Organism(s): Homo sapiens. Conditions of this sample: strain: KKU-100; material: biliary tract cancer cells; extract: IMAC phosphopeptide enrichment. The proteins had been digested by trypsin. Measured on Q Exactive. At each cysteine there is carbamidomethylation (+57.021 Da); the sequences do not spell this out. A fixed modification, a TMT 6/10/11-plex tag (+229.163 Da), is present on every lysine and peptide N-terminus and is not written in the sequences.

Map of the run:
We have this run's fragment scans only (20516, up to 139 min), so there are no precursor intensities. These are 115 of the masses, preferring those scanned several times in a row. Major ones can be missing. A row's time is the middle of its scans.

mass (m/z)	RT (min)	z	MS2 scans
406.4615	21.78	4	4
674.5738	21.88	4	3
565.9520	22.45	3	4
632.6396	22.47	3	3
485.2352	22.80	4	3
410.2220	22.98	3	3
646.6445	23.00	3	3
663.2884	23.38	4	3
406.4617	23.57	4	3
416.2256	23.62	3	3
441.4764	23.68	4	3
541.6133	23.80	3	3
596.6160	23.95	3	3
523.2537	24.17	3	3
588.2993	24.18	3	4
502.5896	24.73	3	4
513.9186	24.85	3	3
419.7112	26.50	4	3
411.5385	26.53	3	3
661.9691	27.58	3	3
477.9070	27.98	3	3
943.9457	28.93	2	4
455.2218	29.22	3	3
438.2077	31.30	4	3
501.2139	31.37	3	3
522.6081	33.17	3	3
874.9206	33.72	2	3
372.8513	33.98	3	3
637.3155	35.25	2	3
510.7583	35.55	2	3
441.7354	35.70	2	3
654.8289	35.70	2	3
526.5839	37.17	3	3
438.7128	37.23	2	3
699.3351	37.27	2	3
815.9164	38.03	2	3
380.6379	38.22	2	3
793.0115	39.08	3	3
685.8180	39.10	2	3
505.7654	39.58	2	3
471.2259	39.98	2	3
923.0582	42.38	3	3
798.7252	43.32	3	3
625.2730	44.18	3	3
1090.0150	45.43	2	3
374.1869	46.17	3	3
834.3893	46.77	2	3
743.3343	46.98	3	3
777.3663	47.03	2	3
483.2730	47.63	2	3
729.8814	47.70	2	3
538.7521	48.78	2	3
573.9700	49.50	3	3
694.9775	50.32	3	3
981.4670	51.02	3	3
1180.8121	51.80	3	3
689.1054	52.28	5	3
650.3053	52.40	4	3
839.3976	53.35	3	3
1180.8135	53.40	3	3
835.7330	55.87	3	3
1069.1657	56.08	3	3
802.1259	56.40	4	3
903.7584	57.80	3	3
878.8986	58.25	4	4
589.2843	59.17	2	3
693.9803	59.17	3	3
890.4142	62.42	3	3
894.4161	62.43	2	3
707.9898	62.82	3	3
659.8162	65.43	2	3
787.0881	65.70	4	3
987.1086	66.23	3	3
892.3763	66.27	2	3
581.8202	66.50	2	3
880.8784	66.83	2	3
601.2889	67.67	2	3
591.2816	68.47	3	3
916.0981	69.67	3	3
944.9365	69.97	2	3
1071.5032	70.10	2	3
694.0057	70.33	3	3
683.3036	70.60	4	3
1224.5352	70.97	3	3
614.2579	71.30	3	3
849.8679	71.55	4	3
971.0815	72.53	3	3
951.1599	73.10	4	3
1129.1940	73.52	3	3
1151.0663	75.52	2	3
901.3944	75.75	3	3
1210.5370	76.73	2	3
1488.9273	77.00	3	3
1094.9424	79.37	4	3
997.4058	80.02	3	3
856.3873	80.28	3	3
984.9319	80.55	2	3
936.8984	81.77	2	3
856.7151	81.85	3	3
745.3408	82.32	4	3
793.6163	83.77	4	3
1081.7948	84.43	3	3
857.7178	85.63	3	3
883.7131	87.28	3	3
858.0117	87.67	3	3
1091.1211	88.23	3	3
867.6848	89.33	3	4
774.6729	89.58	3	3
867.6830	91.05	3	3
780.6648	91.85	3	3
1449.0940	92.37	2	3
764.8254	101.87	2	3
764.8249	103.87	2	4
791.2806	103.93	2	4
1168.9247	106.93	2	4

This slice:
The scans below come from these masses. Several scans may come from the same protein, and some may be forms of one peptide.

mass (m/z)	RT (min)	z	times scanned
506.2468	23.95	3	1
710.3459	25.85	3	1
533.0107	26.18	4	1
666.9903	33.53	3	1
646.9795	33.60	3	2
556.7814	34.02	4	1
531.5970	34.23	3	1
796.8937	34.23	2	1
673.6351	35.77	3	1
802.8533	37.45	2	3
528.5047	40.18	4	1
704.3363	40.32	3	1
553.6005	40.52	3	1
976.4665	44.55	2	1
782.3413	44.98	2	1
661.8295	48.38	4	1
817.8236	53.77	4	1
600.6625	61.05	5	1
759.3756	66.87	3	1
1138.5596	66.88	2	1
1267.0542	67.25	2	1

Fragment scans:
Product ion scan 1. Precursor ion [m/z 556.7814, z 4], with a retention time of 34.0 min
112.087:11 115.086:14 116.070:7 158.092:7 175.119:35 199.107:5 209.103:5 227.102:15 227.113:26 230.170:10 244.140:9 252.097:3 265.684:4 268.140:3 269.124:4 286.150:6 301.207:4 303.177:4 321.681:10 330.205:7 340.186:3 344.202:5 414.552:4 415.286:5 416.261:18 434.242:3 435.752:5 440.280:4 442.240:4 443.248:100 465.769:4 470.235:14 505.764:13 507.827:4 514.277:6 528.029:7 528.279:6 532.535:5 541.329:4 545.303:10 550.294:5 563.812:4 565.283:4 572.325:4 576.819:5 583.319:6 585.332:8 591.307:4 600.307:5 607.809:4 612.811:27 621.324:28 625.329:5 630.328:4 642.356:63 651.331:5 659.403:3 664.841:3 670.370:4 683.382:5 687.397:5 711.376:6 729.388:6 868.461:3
Proposed sequence: ARTES[Phospho]RDVDSRPEIQR (prob. 98%)
From: CKLF-like MARVEL transmembrane domain-containing protein 4 (CMTM4, Q8IZR5)
Marked peaks: 175.119 = y1+; 303.177 = y2+; 416.261 = y3+; 545.303 = y4+; 642.356 = y5+; 321.681 = y5++; 443.248 = y7++; 550.294 = y9++; 607.809 = y10++; 301.207 = b1+; 687.397 = b4+; 344.202 = b4++; 158.092 = y1-NH3+; 286.150 = y2-NH3+; 528.279 = y4-NH3+; 625.329 = y5-NH3+; 868.461 = y7-NH3+; 434.242 = y7-H2O++; 440.280 = b2-NH3+; 541.329 = b3-NH3+; 670.370 = b4-NH3+; 514.277 = b7-H3PO4++; 563.812 = b8-H3PO4++; 621.324 = b9-H3PO4++; 664.841 = b10-H3PO4++; 659.403 = a4+; 199.107 = int. PE-CO; 227.102 = int. PE; 244.140 = int. SR; 340.186 = int. PEI; 470.235 = int. SRPE; 112.087 = immonium R-NH3; 230.170 = whole tag

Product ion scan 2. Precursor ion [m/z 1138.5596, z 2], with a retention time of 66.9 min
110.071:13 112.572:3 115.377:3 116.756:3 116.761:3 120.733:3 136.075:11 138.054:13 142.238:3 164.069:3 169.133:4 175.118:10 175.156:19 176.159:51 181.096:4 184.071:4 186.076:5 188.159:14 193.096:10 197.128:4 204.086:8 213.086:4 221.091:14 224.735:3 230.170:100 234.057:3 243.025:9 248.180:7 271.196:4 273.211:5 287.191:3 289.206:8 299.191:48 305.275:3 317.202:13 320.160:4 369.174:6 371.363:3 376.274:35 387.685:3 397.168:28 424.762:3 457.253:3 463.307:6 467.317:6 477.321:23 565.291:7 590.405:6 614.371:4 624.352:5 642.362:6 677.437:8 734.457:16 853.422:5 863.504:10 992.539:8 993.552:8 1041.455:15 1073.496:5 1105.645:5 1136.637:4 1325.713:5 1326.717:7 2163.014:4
Proposed sequence: S[Phospho]PVENDGYIEEGSITK (prob. 99%)
From: Sex comb on midleg-like protein 1 (SCML1, Q9UN30)
Marked peaks: 376.274 = y1+; 477.321 = y2+; 590.405 = y3+; 677.437 = y4+; 734.457 = y5+; 863.504 = y6+; 992.539 = y7+; 1325.713 = y10+; 397.168 = b1+; 624.352 = b4-H3PO4+; 853.422 = b6-H3PO4+; 369.174 = a1+; 565.291 = a3+; 136.075 = immonium Y; 230.170 = whole tag; 1326.717 = y10+ 13C

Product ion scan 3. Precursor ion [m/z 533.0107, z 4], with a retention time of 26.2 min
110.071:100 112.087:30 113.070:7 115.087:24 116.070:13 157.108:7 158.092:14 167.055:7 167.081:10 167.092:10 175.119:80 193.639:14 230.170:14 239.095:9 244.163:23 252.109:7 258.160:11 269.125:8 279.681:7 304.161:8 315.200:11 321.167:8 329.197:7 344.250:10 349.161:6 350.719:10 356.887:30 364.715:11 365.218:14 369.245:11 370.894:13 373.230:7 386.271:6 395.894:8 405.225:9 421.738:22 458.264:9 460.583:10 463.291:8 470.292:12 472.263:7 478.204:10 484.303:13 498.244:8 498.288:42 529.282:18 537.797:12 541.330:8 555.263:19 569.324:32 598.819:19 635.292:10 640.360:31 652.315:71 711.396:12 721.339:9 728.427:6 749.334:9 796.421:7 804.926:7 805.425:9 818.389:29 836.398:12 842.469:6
Proposed sequence: REAAANTNRPS[Phospho]PGGHER (prob. 98%)
From: Nuclear protein 1 (NUPR1, O60356)
Marked peaks: 175.119 = y1+; 304.161 = y2+; 498.244 = y4+; 555.263 = y5+; 652.315 = y6+; 386.271 = b1+; 193.639 = b1++; 258.160 = b2++; 329.197 = b4++; 728.427 = b5+; 364.715 = b5++; 842.469 = b6+; 421.738 = b6++; 472.263 = b7++; 529.282 = b8++; 405.225 = b9+++; 157.108 = y1-H2O+; 158.092 = y1-NH3+; 635.292 = y6-NH3+; 721.339 = y7-H3PO4+; 818.389 = y8-H3PO4+; 498.288 = b2-NH3+; 569.324 = b3-NH3+; 640.360 = b4-NH3+; 711.396 = b5-NH3+; 598.819 = b9-NH3++; 836.398 = b14-NH3++; 252.109 = int. GGH; 349.161 = int. PGGH; 478.204 = int. PGGHE; 110.071 = immonium H; 112.087 = immonium R-NH3; 230.170 = whole tag

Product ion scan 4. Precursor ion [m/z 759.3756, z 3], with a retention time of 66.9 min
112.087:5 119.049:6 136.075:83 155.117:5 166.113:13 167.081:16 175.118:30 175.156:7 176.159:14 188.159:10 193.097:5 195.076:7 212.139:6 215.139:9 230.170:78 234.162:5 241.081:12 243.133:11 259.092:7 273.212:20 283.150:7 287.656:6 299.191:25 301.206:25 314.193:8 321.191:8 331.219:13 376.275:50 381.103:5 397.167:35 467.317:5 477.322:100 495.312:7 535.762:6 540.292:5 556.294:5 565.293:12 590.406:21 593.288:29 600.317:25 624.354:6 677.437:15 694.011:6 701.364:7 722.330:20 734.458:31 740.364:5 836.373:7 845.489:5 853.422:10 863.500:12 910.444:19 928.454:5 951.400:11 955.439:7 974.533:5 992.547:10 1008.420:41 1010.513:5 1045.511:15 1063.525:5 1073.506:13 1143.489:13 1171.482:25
Same neutral mass as scan 2, at another charge and at about the same time. Recurring here: scan 2's b1+, y1+, y2+, y3+, y4+, y5+, y6+ and y7+.
Proposed sequence: S[Phospho]PVENDGYIEEGSITK (prob. 99%)
From: Sex comb on midleg-like protein 1 (SCML1, Q9UN30)
Marked peaks: 376.275 = y1+; 477.322 = y2+; 590.406 = y3+; 677.437 = y4+; 734.458 = y5+; 863.500 = y6+; 992.547 = y7+; 397.167 = b1+; 593.288 = b3+; 722.330 = b4+; 836.373 = b5+; 951.400 = b6+; 1008.420 = b7+; 1171.482 = b8+; 845.489 = y6-H2O+; 974.533 = y7-H2O+; 495.312 = b3-H3PO4+; 624.354 = b4-H3PO4+; 853.422 = b6-H3PO4+; 910.444 = b7-H3PO4+; 1073.506 = b8-H3PO4+; 565.293 = a3+; 1143.489 = a8+; 215.139 = int. IT; 241.081 = int. EE-H2O; 243.133 = int. IE; 259.092 = int. EE; 136.075 = immonium Y; 230.170 = whole tag

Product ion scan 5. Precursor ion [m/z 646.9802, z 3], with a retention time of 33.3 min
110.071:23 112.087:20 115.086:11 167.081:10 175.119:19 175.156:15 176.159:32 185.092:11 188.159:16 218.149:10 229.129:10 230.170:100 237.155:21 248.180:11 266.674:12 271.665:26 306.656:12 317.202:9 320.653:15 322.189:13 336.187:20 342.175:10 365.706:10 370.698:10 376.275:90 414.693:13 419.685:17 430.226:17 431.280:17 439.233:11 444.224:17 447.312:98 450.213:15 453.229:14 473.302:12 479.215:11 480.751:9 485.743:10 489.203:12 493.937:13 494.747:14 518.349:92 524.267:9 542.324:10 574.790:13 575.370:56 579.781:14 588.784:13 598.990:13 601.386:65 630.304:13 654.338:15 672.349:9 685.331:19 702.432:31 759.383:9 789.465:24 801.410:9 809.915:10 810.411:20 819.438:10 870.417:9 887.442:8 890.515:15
Proposed sequence: SRS[Phospho]ESETSTM[Oxidation]AAK (prob. 95%)
From: Protein ARK2N (ARK2N, Q96B23)
Marked peaks: 376.275 = y1+; 447.312 = y2+; 518.349 = y3+; 317.202 = b1+; 473.302 = b2+; 237.155 = b2++; 320.653 = b3++; 601.386 = y4-CH4SO+; 702.432 = y5-CH4SO+; 789.465 = y6-CH4SO+; 890.515 = y7-CH4SO+; 542.324 = b3-H3PO4+; 271.665 = b3-H3PO4++; 336.187 = b4-H3PO4++; 419.685 = b5-H2O++; 887.442 = b6-H3PO4+; 444.224 = b6-H3PO4++; 494.747 = b7-H3PO4++; 588.784 = b9-H3PO4++; 112.087 = immonium R-NH3; 230.170 = whole tag

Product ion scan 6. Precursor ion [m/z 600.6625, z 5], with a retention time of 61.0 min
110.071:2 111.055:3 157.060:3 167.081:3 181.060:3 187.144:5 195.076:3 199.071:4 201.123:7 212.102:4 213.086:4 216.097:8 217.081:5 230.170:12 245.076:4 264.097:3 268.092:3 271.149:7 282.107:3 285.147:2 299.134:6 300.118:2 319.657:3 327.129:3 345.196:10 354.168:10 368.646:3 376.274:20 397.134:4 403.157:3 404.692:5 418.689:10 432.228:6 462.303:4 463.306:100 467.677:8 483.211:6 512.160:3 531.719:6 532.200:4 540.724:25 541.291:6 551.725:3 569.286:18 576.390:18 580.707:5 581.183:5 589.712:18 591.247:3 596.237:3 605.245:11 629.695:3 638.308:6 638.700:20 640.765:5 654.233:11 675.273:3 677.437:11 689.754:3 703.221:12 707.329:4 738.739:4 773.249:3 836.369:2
Proposed sequence: DSHS[Phospho]S[Phospho]EEDEASSQTDLSQTISK (prob. 99%)
From: Torsin-1A-interacting protein 1 (TOR1AIP1, Q5JTV8)
Marked peaks: 376.274 = y1+; 463.306 = y2+; 576.390 = y3+; 677.437 = y4+; 345.196 = b1+; 432.228 = b2+; 569.286 = b3+; 285.147 = b3++; 368.646 = b4++; 581.183 = b7++; 638.700 = b8++; 703.221 = b9++; 738.739 = b10++; 638.308 = b4-H3PO4+; 319.657 = b4-H3PO4++; 403.157 = b5-H3PO4++; 467.677 = b6-H3PO4++; 532.200 = b7-H3PO4++; 589.712 = b8-H3PO4++; 629.695 = b8-H2O++; 654.233 = b9-H3PO4++; 689.754 = b10-H3PO4++; 773.249 = b11-H2O++; 541.291 = a3+; 199.071 = int. TD-H2O; 201.123 = int. LS; 216.097 = int. SQ; 217.081 = int. TD; 245.076 = int. ED; 110.071 = immonium H; 230.170 = whole tag

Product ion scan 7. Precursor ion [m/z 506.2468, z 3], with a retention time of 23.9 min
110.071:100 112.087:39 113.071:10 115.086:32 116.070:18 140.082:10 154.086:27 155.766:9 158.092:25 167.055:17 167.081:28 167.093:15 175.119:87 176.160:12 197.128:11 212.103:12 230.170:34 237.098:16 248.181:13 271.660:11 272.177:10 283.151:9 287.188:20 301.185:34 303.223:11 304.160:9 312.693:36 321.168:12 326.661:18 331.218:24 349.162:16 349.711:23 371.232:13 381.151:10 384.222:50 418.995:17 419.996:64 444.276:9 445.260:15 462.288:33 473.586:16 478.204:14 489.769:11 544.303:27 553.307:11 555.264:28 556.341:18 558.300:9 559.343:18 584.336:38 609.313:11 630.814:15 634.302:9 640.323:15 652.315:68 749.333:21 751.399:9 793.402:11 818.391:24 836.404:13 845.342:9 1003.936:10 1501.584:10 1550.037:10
Against scan 3, this peptide measures about 612.30 Da lighter. Recurring here: that scan's y1+, y2+, y5+ and y6+.
Proposed sequence: TNRPS[Phospho]PGGHER (prob. 99%)
From: Nuclear protein 1 (NUPR1, O60356)
Marked peaks: 175.119 = y1+; 304.160 = y2+; 555.264 = y5+; 652.315 = y6+; 326.661 = y6++; 331.218 = b1+; 445.260 = b2+; 301.185 = b3++; 349.711 = b4++; 158.092 = y1-NH3+; 634.302 = y6-H2O+; 818.391 = y8-H3PO4+; 584.336 = b3-NH3+; 384.222 = b5-H3PO4++; 489.769 = b8-H3PO4++; 558.300 = b9-H3PO4++; 303.223 = a1+; 473.586 = parent-H3PO4+++; 212.103 = int. PGG; 349.162 = int. PGGH; 381.151 = int. GGHE; 478.204 = int. PGGHE; 110.071 = immonium H; 112.087 = immonium R-NH3; 230.170 = whole tag

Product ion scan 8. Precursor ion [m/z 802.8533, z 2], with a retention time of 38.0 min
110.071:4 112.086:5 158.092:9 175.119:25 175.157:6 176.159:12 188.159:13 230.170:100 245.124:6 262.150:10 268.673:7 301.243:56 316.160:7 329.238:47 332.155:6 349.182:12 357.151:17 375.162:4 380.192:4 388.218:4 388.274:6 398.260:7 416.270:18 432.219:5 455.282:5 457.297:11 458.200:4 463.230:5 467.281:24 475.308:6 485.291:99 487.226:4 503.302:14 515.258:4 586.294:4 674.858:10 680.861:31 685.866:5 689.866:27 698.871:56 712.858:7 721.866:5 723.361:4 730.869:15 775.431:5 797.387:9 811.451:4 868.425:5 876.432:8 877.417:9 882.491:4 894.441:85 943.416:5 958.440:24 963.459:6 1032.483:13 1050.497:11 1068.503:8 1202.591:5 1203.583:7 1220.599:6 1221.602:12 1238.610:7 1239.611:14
Proposed sequence: VSSPPNAM[Oxidation]M[Oxidation]S[Phospho]SR (prob. 90%)
From: Nuclear receptor coactivator 3 (NCOA3, Q9Y6Q9)
Marked peaks: 175.119 = y1+; 262.150 = y2+; 329.238 = b1+; 416.270 = b2+; 503.302 = b3+; 811.451 = b6+; 882.491 = b7+; 158.092 = y1-NH3+; 245.124 = y2-NH3+; 398.260 = b2-H2O+; 485.291 = b3-H2O+; 301.243 = a1+; 388.274 = a2+; 475.308 = a3+; 380.192 = int. PPNA; 112.086 = immonium R-NH3; 230.170 = whole tag

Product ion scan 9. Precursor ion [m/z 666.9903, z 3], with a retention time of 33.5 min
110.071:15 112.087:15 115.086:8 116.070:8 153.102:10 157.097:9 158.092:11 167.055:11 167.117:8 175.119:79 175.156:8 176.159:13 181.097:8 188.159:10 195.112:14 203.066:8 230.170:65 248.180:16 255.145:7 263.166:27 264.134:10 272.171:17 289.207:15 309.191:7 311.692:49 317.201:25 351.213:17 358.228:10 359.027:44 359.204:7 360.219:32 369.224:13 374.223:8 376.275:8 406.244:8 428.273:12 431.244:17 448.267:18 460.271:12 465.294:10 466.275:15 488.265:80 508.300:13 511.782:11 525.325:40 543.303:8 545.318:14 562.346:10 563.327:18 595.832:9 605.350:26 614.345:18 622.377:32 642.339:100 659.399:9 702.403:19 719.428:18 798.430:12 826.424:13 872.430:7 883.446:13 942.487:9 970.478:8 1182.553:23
Proposed sequence: SGGGPGPSGSET[Phospho]PPPPRR (prob. 98%)
From: Inositol-trisphosphate 3-kinase B (ITPKB, P27987)
Marked peaks: 175.119 = y1+; 428.273 = y3+; 525.325 = y4+; 263.166 = y4++; 622.377 = y5+; 311.692 = y5++; 719.428 = y6+; 360.219 = y6++; 317.201 = b1+; 374.223 = b2+; 431.244 = b3+; 488.265 = b4+; 642.339 = b6+; 826.424 = b8+; 883.446 = b9+; 970.478 = b10+; 158.092 = y1-NH3+; 508.300 = y4-NH3+; 605.350 = y5-NH3+; 702.403 = y6-NH3+; 1182.553 = b12-H3PO4+; 289.207 = a1+; 460.271 = a4+; 614.345 = a6+; 798.430 = a8+; 942.487 = a10+; 167.117 = int. PP-CO; 195.112 = int. PP; 351.213 = int. PPR; 448.267 = int. PPPR; 545.318 = int. PPPPR; 112.087 = immonium R-NH3; 230.170 = whole tag

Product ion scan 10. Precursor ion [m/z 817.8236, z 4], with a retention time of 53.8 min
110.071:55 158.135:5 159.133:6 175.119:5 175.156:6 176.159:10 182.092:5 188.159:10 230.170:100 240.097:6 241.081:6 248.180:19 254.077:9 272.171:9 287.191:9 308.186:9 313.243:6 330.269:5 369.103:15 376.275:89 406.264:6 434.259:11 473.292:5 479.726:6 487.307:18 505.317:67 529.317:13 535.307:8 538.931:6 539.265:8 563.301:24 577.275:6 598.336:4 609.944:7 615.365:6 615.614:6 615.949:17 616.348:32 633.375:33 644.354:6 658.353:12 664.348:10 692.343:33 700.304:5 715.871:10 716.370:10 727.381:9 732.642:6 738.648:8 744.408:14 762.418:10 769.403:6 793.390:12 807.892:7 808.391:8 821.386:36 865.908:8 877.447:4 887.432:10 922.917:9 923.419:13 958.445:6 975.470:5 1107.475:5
Proposed sequence: GFEEEHKDS[Phospho]DDDS[Phospho]S[Phospho]DDEQEK (prob. 95%)
From: Splicing factor 3B subunit 2 (SF3B2, Q13435)
Marked peaks: 376.275 = y1+; 505.317 = y2+; 633.375 = y3+; 762.418 = y4+; 877.447 = y5+; 287.191 = b1+; 434.259 = b2+; 563.301 = b3+; 692.343 = b4+; 821.386 = b5+; 958.445 = b6+; 479.726 = b6++; 658.353 = b7++; 715.871 = b8++; 487.307 = y2-H2O+; 615.365 = y3-H2O+; 616.348 = y3-NH3+; 308.186 = y3-H2O++; 744.408 = y4-H2O+; 807.892 = b10-H3PO4++; 922.917 = b12-H3PO4++; 406.264 = a2+; 535.307 = a3+; 664.348 = a4+; 793.390 = a5+; 473.292 = int. KD; 110.071 = immonium H; 230.170 = whole tag; 716.370 = b8++ 13C; 808.391 = b10-H3PO4++ 13C; 923.419 = b12-H3PO4++ 13C

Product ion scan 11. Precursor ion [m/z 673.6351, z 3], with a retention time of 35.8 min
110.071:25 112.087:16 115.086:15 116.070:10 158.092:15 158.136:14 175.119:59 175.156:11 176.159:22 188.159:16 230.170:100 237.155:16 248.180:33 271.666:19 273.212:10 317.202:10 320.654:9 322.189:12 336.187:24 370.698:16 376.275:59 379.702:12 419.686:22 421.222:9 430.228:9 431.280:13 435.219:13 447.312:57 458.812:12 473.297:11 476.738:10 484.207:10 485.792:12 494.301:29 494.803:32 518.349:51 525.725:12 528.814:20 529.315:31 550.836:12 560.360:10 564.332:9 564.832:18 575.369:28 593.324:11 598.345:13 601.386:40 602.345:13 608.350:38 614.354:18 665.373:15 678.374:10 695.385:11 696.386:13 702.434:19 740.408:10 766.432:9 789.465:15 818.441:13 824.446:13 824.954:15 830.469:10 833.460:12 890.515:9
Compared with scan 5, this peptide measures about 79.96 Da heavier. Recurring here: scan 5's b1+, b2+, b2++, b3++, y1+, y2+ and y3+.
Proposed sequence: SRS[Phospho]ES[Phospho]ETSTM[Oxidation]AAK (prob. 95%)
From: Protein ARK2N (ARK2N, Q96B23)
Marked peaks: 376.275 = y1+; 447.312 = y2+; 518.349 = y3+; 766.432 = y5+; 317.202 = b1+; 473.297 = b2+; 237.155 = b2++; 320.654 = b3++; 601.386 = y4-CH4SO+; 702.434 = y5-CH4SO+; 789.465 = y6-CH4SO+; 890.515 = y7-CH4SO+; 271.666 = b3-H3PO4++; 336.187 = b4-H3PO4++; 419.686 = b5-H3PO4++; 484.207 = b6-H3PO4++; 112.087 = immonium R-NH3; 230.170 = whole tag

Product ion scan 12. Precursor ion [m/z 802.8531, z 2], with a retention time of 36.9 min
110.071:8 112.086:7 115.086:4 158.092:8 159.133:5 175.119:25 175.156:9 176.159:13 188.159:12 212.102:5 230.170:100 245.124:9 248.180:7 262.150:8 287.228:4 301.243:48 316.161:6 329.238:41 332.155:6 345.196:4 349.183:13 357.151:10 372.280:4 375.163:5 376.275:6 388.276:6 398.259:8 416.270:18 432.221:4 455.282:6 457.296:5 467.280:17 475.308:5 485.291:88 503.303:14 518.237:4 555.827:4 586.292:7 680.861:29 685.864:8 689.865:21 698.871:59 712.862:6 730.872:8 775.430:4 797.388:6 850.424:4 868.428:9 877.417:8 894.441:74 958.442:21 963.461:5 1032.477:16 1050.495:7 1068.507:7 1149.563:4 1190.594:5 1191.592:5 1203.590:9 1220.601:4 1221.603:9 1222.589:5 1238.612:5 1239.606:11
Same precursor as scan 8. A modification may sit on another residue here, which would move the fragments between the two sites. Recurring here: scan 8's b1+, b2+, y1+ and y2+.
Proposed sequence: VSS[Phospho]PPNAM[Oxidation]M[Oxidation]SSR (prob. 90%); or VSSPPNAM[Oxidation]M[Oxidation]S[Phospho]SR (prob. 5%)
From: Nuclear receptor coactivator 3 (NCOA3, Q9Y6Q9)
Marked peaks under the best match: 175.119 = y1+; 262.150 = y2+; 349.183 = y3+; 329.238 = b1+; 416.270 = b2+; 158.092 = y1-NH3+; 245.124 = y2-NH3+; 332.155 = y3-NH3+; 432.221 = y4-CH4SO+; 958.442 = y9-CH4SO+; 398.259 = b2-H2O+; 485.291 = b3-H3PO4+; 301.243 = a1+; 388.276 = a2+; 112.086 = immonium R-NH3; 230.170 = whole tag

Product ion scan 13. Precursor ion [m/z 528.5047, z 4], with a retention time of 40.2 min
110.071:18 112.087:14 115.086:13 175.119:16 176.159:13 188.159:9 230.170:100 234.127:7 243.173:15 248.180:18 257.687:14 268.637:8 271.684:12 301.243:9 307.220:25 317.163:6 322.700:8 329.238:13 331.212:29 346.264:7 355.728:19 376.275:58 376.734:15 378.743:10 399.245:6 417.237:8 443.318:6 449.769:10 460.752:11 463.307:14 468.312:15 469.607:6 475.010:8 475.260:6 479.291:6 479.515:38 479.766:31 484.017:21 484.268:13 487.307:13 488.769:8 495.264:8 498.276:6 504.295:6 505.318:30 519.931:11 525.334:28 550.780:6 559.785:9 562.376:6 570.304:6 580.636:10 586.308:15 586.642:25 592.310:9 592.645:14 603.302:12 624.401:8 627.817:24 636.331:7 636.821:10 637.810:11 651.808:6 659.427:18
Proposed sequence: VRGVS[Phospho]SES[Phospho]SGDREK (prob. 80%); or VRGVS[Phospho]SESS[Phospho]GDREK (prob. 10%); or VRGVSS[Phospho]ES[Phospho]SGDREK (prob. 5%)
From: Splicing factor 3B subunit 2 (SF3B2, Q13435)
Marked peaks under the best match: 376.275 = y1+; 505.318 = y2+; 331.212 = y3++; 417.237 = y5++; 460.752 = y6++; 329.238 = b1+; 243.173 = b2++; 271.684 = b3++; 487.307 = y2-H2O+; 322.700 = y3-NH3++; 495.264 = y7-H3PO4++; 559.785 = y8-H3PO4++; 603.302 = y9-H3PO4++; 468.312 = b2-NH3+; 525.334 = b3-NH3+; 624.401 = b4-NH3+; 355.728 = b5-H3PO4++; 399.245 = b6-H3PO4++; 301.243 = a1+; 112.087 = immonium R-NH3; 230.170 = whole tag

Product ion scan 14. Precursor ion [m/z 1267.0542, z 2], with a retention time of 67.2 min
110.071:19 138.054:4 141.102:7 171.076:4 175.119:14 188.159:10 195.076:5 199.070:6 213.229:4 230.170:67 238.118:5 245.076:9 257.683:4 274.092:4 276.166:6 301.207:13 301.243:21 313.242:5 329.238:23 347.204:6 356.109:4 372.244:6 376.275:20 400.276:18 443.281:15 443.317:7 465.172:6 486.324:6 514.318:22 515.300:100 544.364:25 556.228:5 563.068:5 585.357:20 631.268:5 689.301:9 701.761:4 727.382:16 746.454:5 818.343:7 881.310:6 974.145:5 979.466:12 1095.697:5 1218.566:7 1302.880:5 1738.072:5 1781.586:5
Proposed sequence: VADPDHDHTGFLT[Phospho]EY[Phospho]VATR (prob. 75%); or VADPDHDHT[Phospho]GFLTEY[Phospho]VATR (prob. 25%)
From: Mitogen-activated protein kinase 1 (MAPK1, P28482)
Marked peaks under the best match: 175.119 = y1+; 276.166 = y2+; 347.204 = y3+; 689.301 = y5+; 818.343 = y6+; 329.238 = b1+; 400.276 = b2+; 515.300 = b3+; 727.382 = b5+; 979.466 = b7+; 301.243 = a1+; 465.172 = int. DPDH; 110.071 = immonium H; 230.170 = whole tag

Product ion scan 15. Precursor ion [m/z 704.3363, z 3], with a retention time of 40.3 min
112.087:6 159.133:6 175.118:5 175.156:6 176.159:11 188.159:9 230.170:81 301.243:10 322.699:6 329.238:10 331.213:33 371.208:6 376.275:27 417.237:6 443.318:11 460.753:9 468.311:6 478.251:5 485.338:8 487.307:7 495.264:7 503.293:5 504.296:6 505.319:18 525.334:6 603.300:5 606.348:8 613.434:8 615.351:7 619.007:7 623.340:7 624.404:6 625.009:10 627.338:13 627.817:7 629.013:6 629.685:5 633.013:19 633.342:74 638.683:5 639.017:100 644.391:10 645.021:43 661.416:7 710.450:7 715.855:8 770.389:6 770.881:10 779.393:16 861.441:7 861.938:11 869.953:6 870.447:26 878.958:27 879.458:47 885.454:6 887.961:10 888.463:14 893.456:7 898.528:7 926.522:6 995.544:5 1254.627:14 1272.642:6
Proposed sequence: VRGVS[Phospho]SES[Phospho]SGDREK (prob. 75%); or VRGVS[Phospho]SESS[Phospho]GDREK (prob. 15%)
From: Splicing factor 3B subunit 2 (SF3B2, Q13435)
Marked peaks under the best match: 376.275 = y1+; 505.319 = y2+; 661.416 = y3+; 331.213 = y3++; 417.237 = y5++; 460.753 = y6++; 329.238 = b1+; 485.338 = b2+; 487.307 = y2-H2O+; 644.391 = y3-NH3+; 322.699 = y3-NH3++; 495.264 = y7-H3PO4++; 603.300 = y9-H3PO4++; 468.311 = b2-NH3+; 525.334 = b3-NH3+; 624.404 = b4-NH3+; 710.450 = b5-H3PO4+; 926.522 = b7-H3PO4+; 301.243 = a1+; 112.087 = immonium R-NH3; 230.170 = whole tag

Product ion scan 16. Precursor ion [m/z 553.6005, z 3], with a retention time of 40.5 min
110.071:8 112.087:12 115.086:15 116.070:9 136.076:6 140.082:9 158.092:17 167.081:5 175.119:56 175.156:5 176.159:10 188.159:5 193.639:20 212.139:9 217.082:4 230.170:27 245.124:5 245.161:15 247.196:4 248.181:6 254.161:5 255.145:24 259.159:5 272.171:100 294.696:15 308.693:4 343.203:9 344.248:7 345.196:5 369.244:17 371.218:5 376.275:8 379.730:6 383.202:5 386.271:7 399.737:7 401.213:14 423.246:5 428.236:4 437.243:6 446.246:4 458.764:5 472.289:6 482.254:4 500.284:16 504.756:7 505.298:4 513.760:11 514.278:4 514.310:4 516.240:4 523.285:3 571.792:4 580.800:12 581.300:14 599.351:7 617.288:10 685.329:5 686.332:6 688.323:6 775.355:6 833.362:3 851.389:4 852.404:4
Proposed sequence: RMVS[Phospho]TSATDEPR (prob. 85%)
From: Patatin-like phospholipase domain-containing protein 6 (PNPLA6, Q8IY17)
Marked peaks: 175.119 = y1+; 272.171 = y2+; 401.213 = y3+; 516.240 = y4+; 617.288 = y5+; 688.323 = y6+; 775.355 = y7+; 386.271 = b1+; 193.639 = b1++; 259.159 = b2++; 308.693 = b3++; 158.092 = y1-NH3+; 254.161 = y2-H2O+; 255.145 = y2-NH3+; 383.202 = y3-H2O+; 500.284 = b2-NH3+; 599.351 = b3-NH3+; 343.203 = b4-H3PO4++; 437.243 = b6-H3PO4++; 523.285 = b8-H3PO4++; 580.800 = b9-H3PO4++; 217.082 = int. TD; 112.087 = immonium R-NH3; 230.170 = whole tag; 581.300 = b9-H3PO4++ 13C

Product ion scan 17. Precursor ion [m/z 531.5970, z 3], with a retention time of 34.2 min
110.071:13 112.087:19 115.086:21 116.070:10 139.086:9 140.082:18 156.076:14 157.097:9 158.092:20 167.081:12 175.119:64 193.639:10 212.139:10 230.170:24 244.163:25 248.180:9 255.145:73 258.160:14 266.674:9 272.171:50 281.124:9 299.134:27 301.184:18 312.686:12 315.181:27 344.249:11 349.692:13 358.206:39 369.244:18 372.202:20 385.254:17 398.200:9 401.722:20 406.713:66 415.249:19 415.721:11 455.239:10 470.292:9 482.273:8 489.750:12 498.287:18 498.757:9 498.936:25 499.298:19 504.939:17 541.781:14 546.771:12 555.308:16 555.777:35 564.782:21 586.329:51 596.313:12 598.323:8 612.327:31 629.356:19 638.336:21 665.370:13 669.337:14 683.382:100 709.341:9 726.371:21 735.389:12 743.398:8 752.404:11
Proposed sequence: RENNS[Phospho]PSNLPR (prob. 99%)
From: Sex comb on midleg-like protein 1 (SCML1, Q9UN30)
Marked peaks: 175.119 = y1+; 272.171 = y2+; 385.254 = y3+; 499.298 = y4+; 586.329 = y5+; 683.382 = y6+; 193.639 = b1++; 258.160 = b2++; 629.356 = b3+; 315.181 = b3++; 743.398 = b4+; 372.202 = b4++; 158.092 = y1-NH3+; 255.145 = y2-NH3+; 482.273 = y4-NH3+; 665.370 = y6-H2O+; 752.404 = y7-H3PO4+; 498.287 = b2-NH3+; 612.327 = b3-NH3+; 726.371 = b4-NH3+; 406.713 = b5-H3PO4++; 455.239 = b6-H3PO4++; 498.757 = b7-H3PO4++; 555.777 = b8-H3PO4++; 498.936 = parent-H3PO4+++; 281.124 = int. PSN-H2O; 299.134 = int. PSN; 112.087 = immonium R-NH3; 230.170 = whole tag

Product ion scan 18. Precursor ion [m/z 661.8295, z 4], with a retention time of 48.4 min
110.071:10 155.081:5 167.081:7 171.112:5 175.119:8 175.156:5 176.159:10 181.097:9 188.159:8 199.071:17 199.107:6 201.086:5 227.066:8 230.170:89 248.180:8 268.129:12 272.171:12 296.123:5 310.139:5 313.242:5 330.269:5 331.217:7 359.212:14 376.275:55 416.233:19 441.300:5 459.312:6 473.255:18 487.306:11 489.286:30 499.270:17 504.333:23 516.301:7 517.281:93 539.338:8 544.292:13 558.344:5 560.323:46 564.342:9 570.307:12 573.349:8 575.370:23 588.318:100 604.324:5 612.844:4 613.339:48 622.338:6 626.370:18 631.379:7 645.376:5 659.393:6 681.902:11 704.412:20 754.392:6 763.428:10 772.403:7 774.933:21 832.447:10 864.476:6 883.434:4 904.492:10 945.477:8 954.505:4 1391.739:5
Proposed sequence: EGTAPS[Phospho]EN[Deamidated]GETKAEEAQK (prob. 85%)
From: High mobility group nucleosome-binding domain-containing protein 3 (HMGN3, Q15651)
Marked peaks: 376.275 = y1+; 504.333 = y2+; 575.370 = y3+; 704.412 = y4+; 904.492 = y6+; 631.379 = y7++; 681.902 = y8++; 774.933 = y10++; 832.447 = y11++; 359.212 = b1+; 416.233 = b2+; 517.281 = b3+; 588.318 = b4+; 487.306 = y2-NH3+; 558.344 = y3-NH3+; 499.270 = b3-H2O+; 570.307 = b4-H2O+; 754.392 = b6-H3PO4+; 883.434 = b7-H3PO4+; 331.217 = a1+; 489.286 = a3+; 560.323 = a4+; 201.086 = int. AE; 441.300 = int. TK-H2O; 459.312 = int. TK; 645.376 = int. GETK; 659.393 = int. ETKA; 230.170 = whole tag

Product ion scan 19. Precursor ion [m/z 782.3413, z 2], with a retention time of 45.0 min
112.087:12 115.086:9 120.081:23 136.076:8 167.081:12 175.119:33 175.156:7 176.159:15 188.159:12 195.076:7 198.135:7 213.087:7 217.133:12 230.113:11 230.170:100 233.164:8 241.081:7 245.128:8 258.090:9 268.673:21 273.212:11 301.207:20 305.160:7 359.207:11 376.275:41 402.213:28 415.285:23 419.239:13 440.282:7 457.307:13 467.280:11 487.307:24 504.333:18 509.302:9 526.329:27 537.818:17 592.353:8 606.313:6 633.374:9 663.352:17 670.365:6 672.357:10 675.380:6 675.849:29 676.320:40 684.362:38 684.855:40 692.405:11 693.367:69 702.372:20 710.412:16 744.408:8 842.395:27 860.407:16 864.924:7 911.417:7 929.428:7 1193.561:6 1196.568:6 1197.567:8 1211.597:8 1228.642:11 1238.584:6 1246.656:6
Proposed sequence: ARS[Phospho]PS[Phospho]PCPFR (prob. 99%)
From: Inositol-trisphosphate 3-kinase B (ITPKB, P27987)
Marked peaks: 175.119 = y1+; 419.239 = y3+; 676.320 = y5+; 301.207 = b1+; 457.307 = b2+; 305.160 = y2-NH3+; 402.213 = y3-NH3+; 842.395 = y7-H3PO4+; 440.282 = b2-NH3+; 526.329 = b3-H3PO4+; 273.212 = a1+; 112.087 = immonium R-NH3; 120.081 = immonium F; 230.170 = whole tag

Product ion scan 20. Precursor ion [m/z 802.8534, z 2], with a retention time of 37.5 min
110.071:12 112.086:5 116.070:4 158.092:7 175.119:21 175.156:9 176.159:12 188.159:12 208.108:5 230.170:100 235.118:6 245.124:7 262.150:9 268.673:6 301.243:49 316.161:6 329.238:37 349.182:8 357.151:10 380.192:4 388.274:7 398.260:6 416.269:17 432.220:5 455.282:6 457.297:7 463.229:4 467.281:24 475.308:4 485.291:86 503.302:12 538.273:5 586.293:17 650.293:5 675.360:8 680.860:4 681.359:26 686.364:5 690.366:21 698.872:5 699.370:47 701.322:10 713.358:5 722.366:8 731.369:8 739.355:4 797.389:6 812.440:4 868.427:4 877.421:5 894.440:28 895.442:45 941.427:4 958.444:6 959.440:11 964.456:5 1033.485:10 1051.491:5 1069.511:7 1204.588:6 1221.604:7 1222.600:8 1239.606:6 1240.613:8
The same precursor as scan 8. A modification may sit on another residue here, which would move the fragments between the two sites. Recurring here: scan 8's b1+, b2+, y1+ and y2+.
Proposed sequence: VSS[Phospho]PPNAM[Oxidation]M[Oxidation]SSR (prob. 65%); or VSSPPNAM[Oxidation]M[Oxidation]S[Phospho]SR (prob. 30%)
From: Nuclear receptor coactivator 3 (NCOA3, Q9Y6Q9)
Marked peaks under the best match: 175.119 = y1+; 262.150 = y2+; 349.182 = y3+; 329.238 = b1+; 416.269 = b2+; 158.092 = y1-NH3+; 245.124 = y2-NH3+; 432.220 = y4-CH4SO+; 650.293 = y6-CH4SO+; 958.444 = y9-CH4SO+; 398.260 = b2-H2O+; 485.291 = b3-H3PO4+; 301.243 = a1+; 388.274 = a2+; 380.192 = int. PPNA; 112.086 = immonium R-NH3; 230.170 = whole tag

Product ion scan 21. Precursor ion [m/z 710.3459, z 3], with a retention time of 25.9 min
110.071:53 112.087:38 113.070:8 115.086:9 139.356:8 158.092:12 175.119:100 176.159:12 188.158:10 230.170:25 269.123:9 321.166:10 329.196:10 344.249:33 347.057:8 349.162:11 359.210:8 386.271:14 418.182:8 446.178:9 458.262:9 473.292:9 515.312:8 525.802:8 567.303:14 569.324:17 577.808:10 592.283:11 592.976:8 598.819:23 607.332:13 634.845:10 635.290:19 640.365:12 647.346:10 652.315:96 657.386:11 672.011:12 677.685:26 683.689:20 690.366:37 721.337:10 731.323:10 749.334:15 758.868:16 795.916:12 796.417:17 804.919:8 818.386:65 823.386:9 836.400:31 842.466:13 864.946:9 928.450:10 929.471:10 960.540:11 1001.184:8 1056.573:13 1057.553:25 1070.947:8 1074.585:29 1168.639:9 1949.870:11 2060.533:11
Same neutral mass as scan 3, at another charge and at about the same time. Shared peaks include that scan's b1+, b4++, b6+, y1+ and y6+.
Proposed sequence: REAAANTNRPS[Phospho]PGGHER (prob. 99%)
From: Nuclear protein 1 (NUPR1, O60356)
Marked peaks: 175.119 = y1+; 652.315 = y6+; 386.271 = b1+; 515.312 = b2+; 657.386 = b4+; 329.196 = b4++; 842.466 = b6+; 1057.553 = b8+; 607.332 = b9++; 158.092 = y1-NH3+; 635.290 = y6-NH3+; 721.337 = y7-H3PO4+; 818.386 = y8-H3PO4+; 758.868 = y15-H3PO4++; 823.386 = y16-H3PO4++; 569.324 = b3-NH3+; 640.365 = b4-NH3+; 598.819 = b9-NH3++; 647.346 = b10-NH3++; 690.366 = b11-H3PO4++; 795.916 = b14-H3PO4++; 677.685 = parent-H3PO4+++; 349.162 = int. PGGH; 110.071 = immonium H; 112.087 = immonium R-NH3; 230.170 = whole tag; 796.417 = b14-H3PO4++ 13C

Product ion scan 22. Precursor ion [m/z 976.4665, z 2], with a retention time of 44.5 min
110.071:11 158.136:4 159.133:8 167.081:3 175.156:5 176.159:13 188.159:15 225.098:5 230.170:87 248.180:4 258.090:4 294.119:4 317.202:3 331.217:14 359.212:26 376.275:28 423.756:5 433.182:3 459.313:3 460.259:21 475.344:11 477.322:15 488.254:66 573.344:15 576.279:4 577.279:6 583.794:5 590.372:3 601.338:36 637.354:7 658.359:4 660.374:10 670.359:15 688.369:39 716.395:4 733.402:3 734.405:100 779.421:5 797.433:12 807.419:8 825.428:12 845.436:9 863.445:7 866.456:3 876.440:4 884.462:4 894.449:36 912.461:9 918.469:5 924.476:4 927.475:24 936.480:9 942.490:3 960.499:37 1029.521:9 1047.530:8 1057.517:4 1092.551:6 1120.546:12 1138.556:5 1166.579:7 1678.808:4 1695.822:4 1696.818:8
Proposed sequence: EELSHS[Phospho]PEPCTK (prob. 99%)
From: Lysine-specific demethylase 5C (KDM5C, P41229)
Marked peaks: 376.275 = y1+; 477.322 = y2+; 637.354 = y3+; 734.405 = y4+; 863.445 = y5+; 960.499 = y6+; 359.212 = b1+; 488.254 = b2+; 601.338 = b3+; 688.369 = b4+; 825.428 = b5+; 459.313 = y2-H2O+; 716.395 = y4-H2O+; 845.436 = y5-H2O+; 942.490 = y6-H2O+; 1029.521 = y7-H3PO4+; 1166.579 = y8-H3PO4+; 583.794 = y8-H3PO4++; 670.359 = b4-H2O+; 807.419 = b5-H2O+; 894.449 = b6-H3PO4+; 1120.546 = b8-H3PO4+; 331.217 = a1+; 460.259 = a2+; 573.344 = a3+; 660.374 = a4+; 797.433 = a5+; 927.475 = parent-H3PO4++; 225.098 = int. SH; 258.090 = int. PC; 110.071 = immonium H; 230.170 = whole tag

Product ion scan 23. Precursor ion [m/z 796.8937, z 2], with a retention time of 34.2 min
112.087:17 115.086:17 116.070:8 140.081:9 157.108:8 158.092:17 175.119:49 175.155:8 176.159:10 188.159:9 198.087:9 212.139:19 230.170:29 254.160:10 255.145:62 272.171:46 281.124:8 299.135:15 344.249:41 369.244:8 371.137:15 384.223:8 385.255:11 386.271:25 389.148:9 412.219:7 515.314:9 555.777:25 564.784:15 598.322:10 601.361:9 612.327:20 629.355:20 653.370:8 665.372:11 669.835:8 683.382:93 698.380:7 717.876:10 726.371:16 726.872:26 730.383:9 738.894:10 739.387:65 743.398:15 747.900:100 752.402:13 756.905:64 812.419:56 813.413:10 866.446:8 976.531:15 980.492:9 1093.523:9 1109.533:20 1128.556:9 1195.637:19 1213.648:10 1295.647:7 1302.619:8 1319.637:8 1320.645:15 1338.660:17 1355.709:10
The same neutral mass as scan 17, in a different charge state and at about the same time. Recurring here: that scan's b3+, b4+, y1+, y2+, y3+ and y6+.
Proposed sequence: RENNS[Phospho]PSNLPR (prob. 98%)
From: Sex comb on midleg-like protein 1 (SCML1, Q9UN30)
Marked peaks: 175.119 = y1+; 272.171 = y2+; 385.255 = y3+; 683.382 = y6+; 386.271 = b1+; 515.314 = b2+; 629.355 = b3+; 743.398 = b4+; 157.108 = y1-H2O+; 158.092 = y1-NH3+; 254.160 = y2-H2O+; 255.145 = y2-NH3+; 665.372 = y6-H2O+; 752.402 = y7-H3PO4+; 866.446 = y8-H3PO4+; 980.492 = y9-H3PO4+; 1109.533 = y10-H3PO4+; 612.327 = b3-NH3+; 726.371 = b4-NH3+; 812.419 = b5-H3PO4+; 555.777 = b8-H3PO4++; 601.361 = a3+; 747.900 = parent-H3PO4++; 281.124 = int. PSN-H2O; 299.135 = int. PSN; 412.219 = int. PSNL; 112.087 = immonium R-NH3; 230.170 = whole tag

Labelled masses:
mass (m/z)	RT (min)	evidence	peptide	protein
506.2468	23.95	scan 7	TNRPS[Phospho]PGGHER	NUPR1
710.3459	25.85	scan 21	REAAANTNRPS[Phospho]PGGHER	NUPR1
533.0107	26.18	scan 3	REAAANTNRPS[Phospho]PGGHER	NUPR1
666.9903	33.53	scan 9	SGGGPGPSGSET[Phospho]PPPPRR	ITPKB
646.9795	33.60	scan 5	SRS[Phospho]ESETSTM[Oxidation]AAK	ARK2N
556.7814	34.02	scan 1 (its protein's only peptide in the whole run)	ARTES[Phospho]RDVDSRPEIQR	CMTM4 (rests on one peptide)
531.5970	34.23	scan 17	RENNS[Phospho]PSNLPR	SCML1
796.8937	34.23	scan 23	RENNS[Phospho]PSNLPR	SCML1
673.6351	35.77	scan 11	SRS[Phospho]ES[Phospho]ETSTM[Oxidation]AAK	ARK2N
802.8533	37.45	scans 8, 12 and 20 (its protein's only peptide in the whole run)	VSS[Phospho]PPNAM[Oxidation]M[Oxidation]SSR (site uncertain)	NCOA3 (rests on one peptide)
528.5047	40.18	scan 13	VRGVS[Phospho]SES[Phospho]SGDREK (site uncertain)	SF3B2
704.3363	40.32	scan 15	VRGVS[Phospho]SES[Phospho]SGDREK (site uncertain)	SF3B2
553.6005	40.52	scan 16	RMVS[Phospho]TSATDEPR	PNPLA6
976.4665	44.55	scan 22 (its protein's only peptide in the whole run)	EELSHS[Phospho]PEPCTK	KDM5C (rests on one peptide)
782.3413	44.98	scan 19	ARS[Phospho]PS[Phospho]PCPFR	ITPKB
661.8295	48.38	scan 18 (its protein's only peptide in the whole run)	EGTAPS[Phospho]EN[Deamidated]GETKAEEAQK	HMGN3 (rests on one peptide)
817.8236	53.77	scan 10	GFEEEHKDS[Phospho]DDDS[Phospho]S[Phospho]DDEQEK	SF3B2
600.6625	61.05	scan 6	DSHS[Phospho]S[Phospho]EEDEASSQTDLSQTISK	TOR1AIP1
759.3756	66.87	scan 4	S[Phospho]PVENDGYIEEGSITK	SCML1
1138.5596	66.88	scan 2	S[Phospho]PVENDGYIEEGSITK	SCML1
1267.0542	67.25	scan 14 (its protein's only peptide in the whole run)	VADPDHDHTGFLT[Phospho]EY[Phospho]VATR (site uncertain)	MAPK1 (rests on one peptide)

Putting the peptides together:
- Scans 2, 4, 17 and 23: 2 peptides of Sex comb on midleg-like protein 1 (SCML1, Q9UN30). These scans cover residues 146-156 and 238-253 of its 329 residues.
- Scans 3, 7 and 21: 2 peptides of Nuclear protein 1 (NUPR1, O60356). These scans cover residues 48-64 of its 82 residues.
- Scans 9 and 19: 2 peptides of Inositol-trisphosphate 3-kinase B (ITPKB, P27987). These scans cover residues 22-39 and 172-181 of its 946 residues.
- Scans 10, 13 and 15: 2 peptides of Splicing factor 3B subunit 2 (SF3B2, Q13435). These scans cover residues 339-352 and 423-442 of its 895 residues.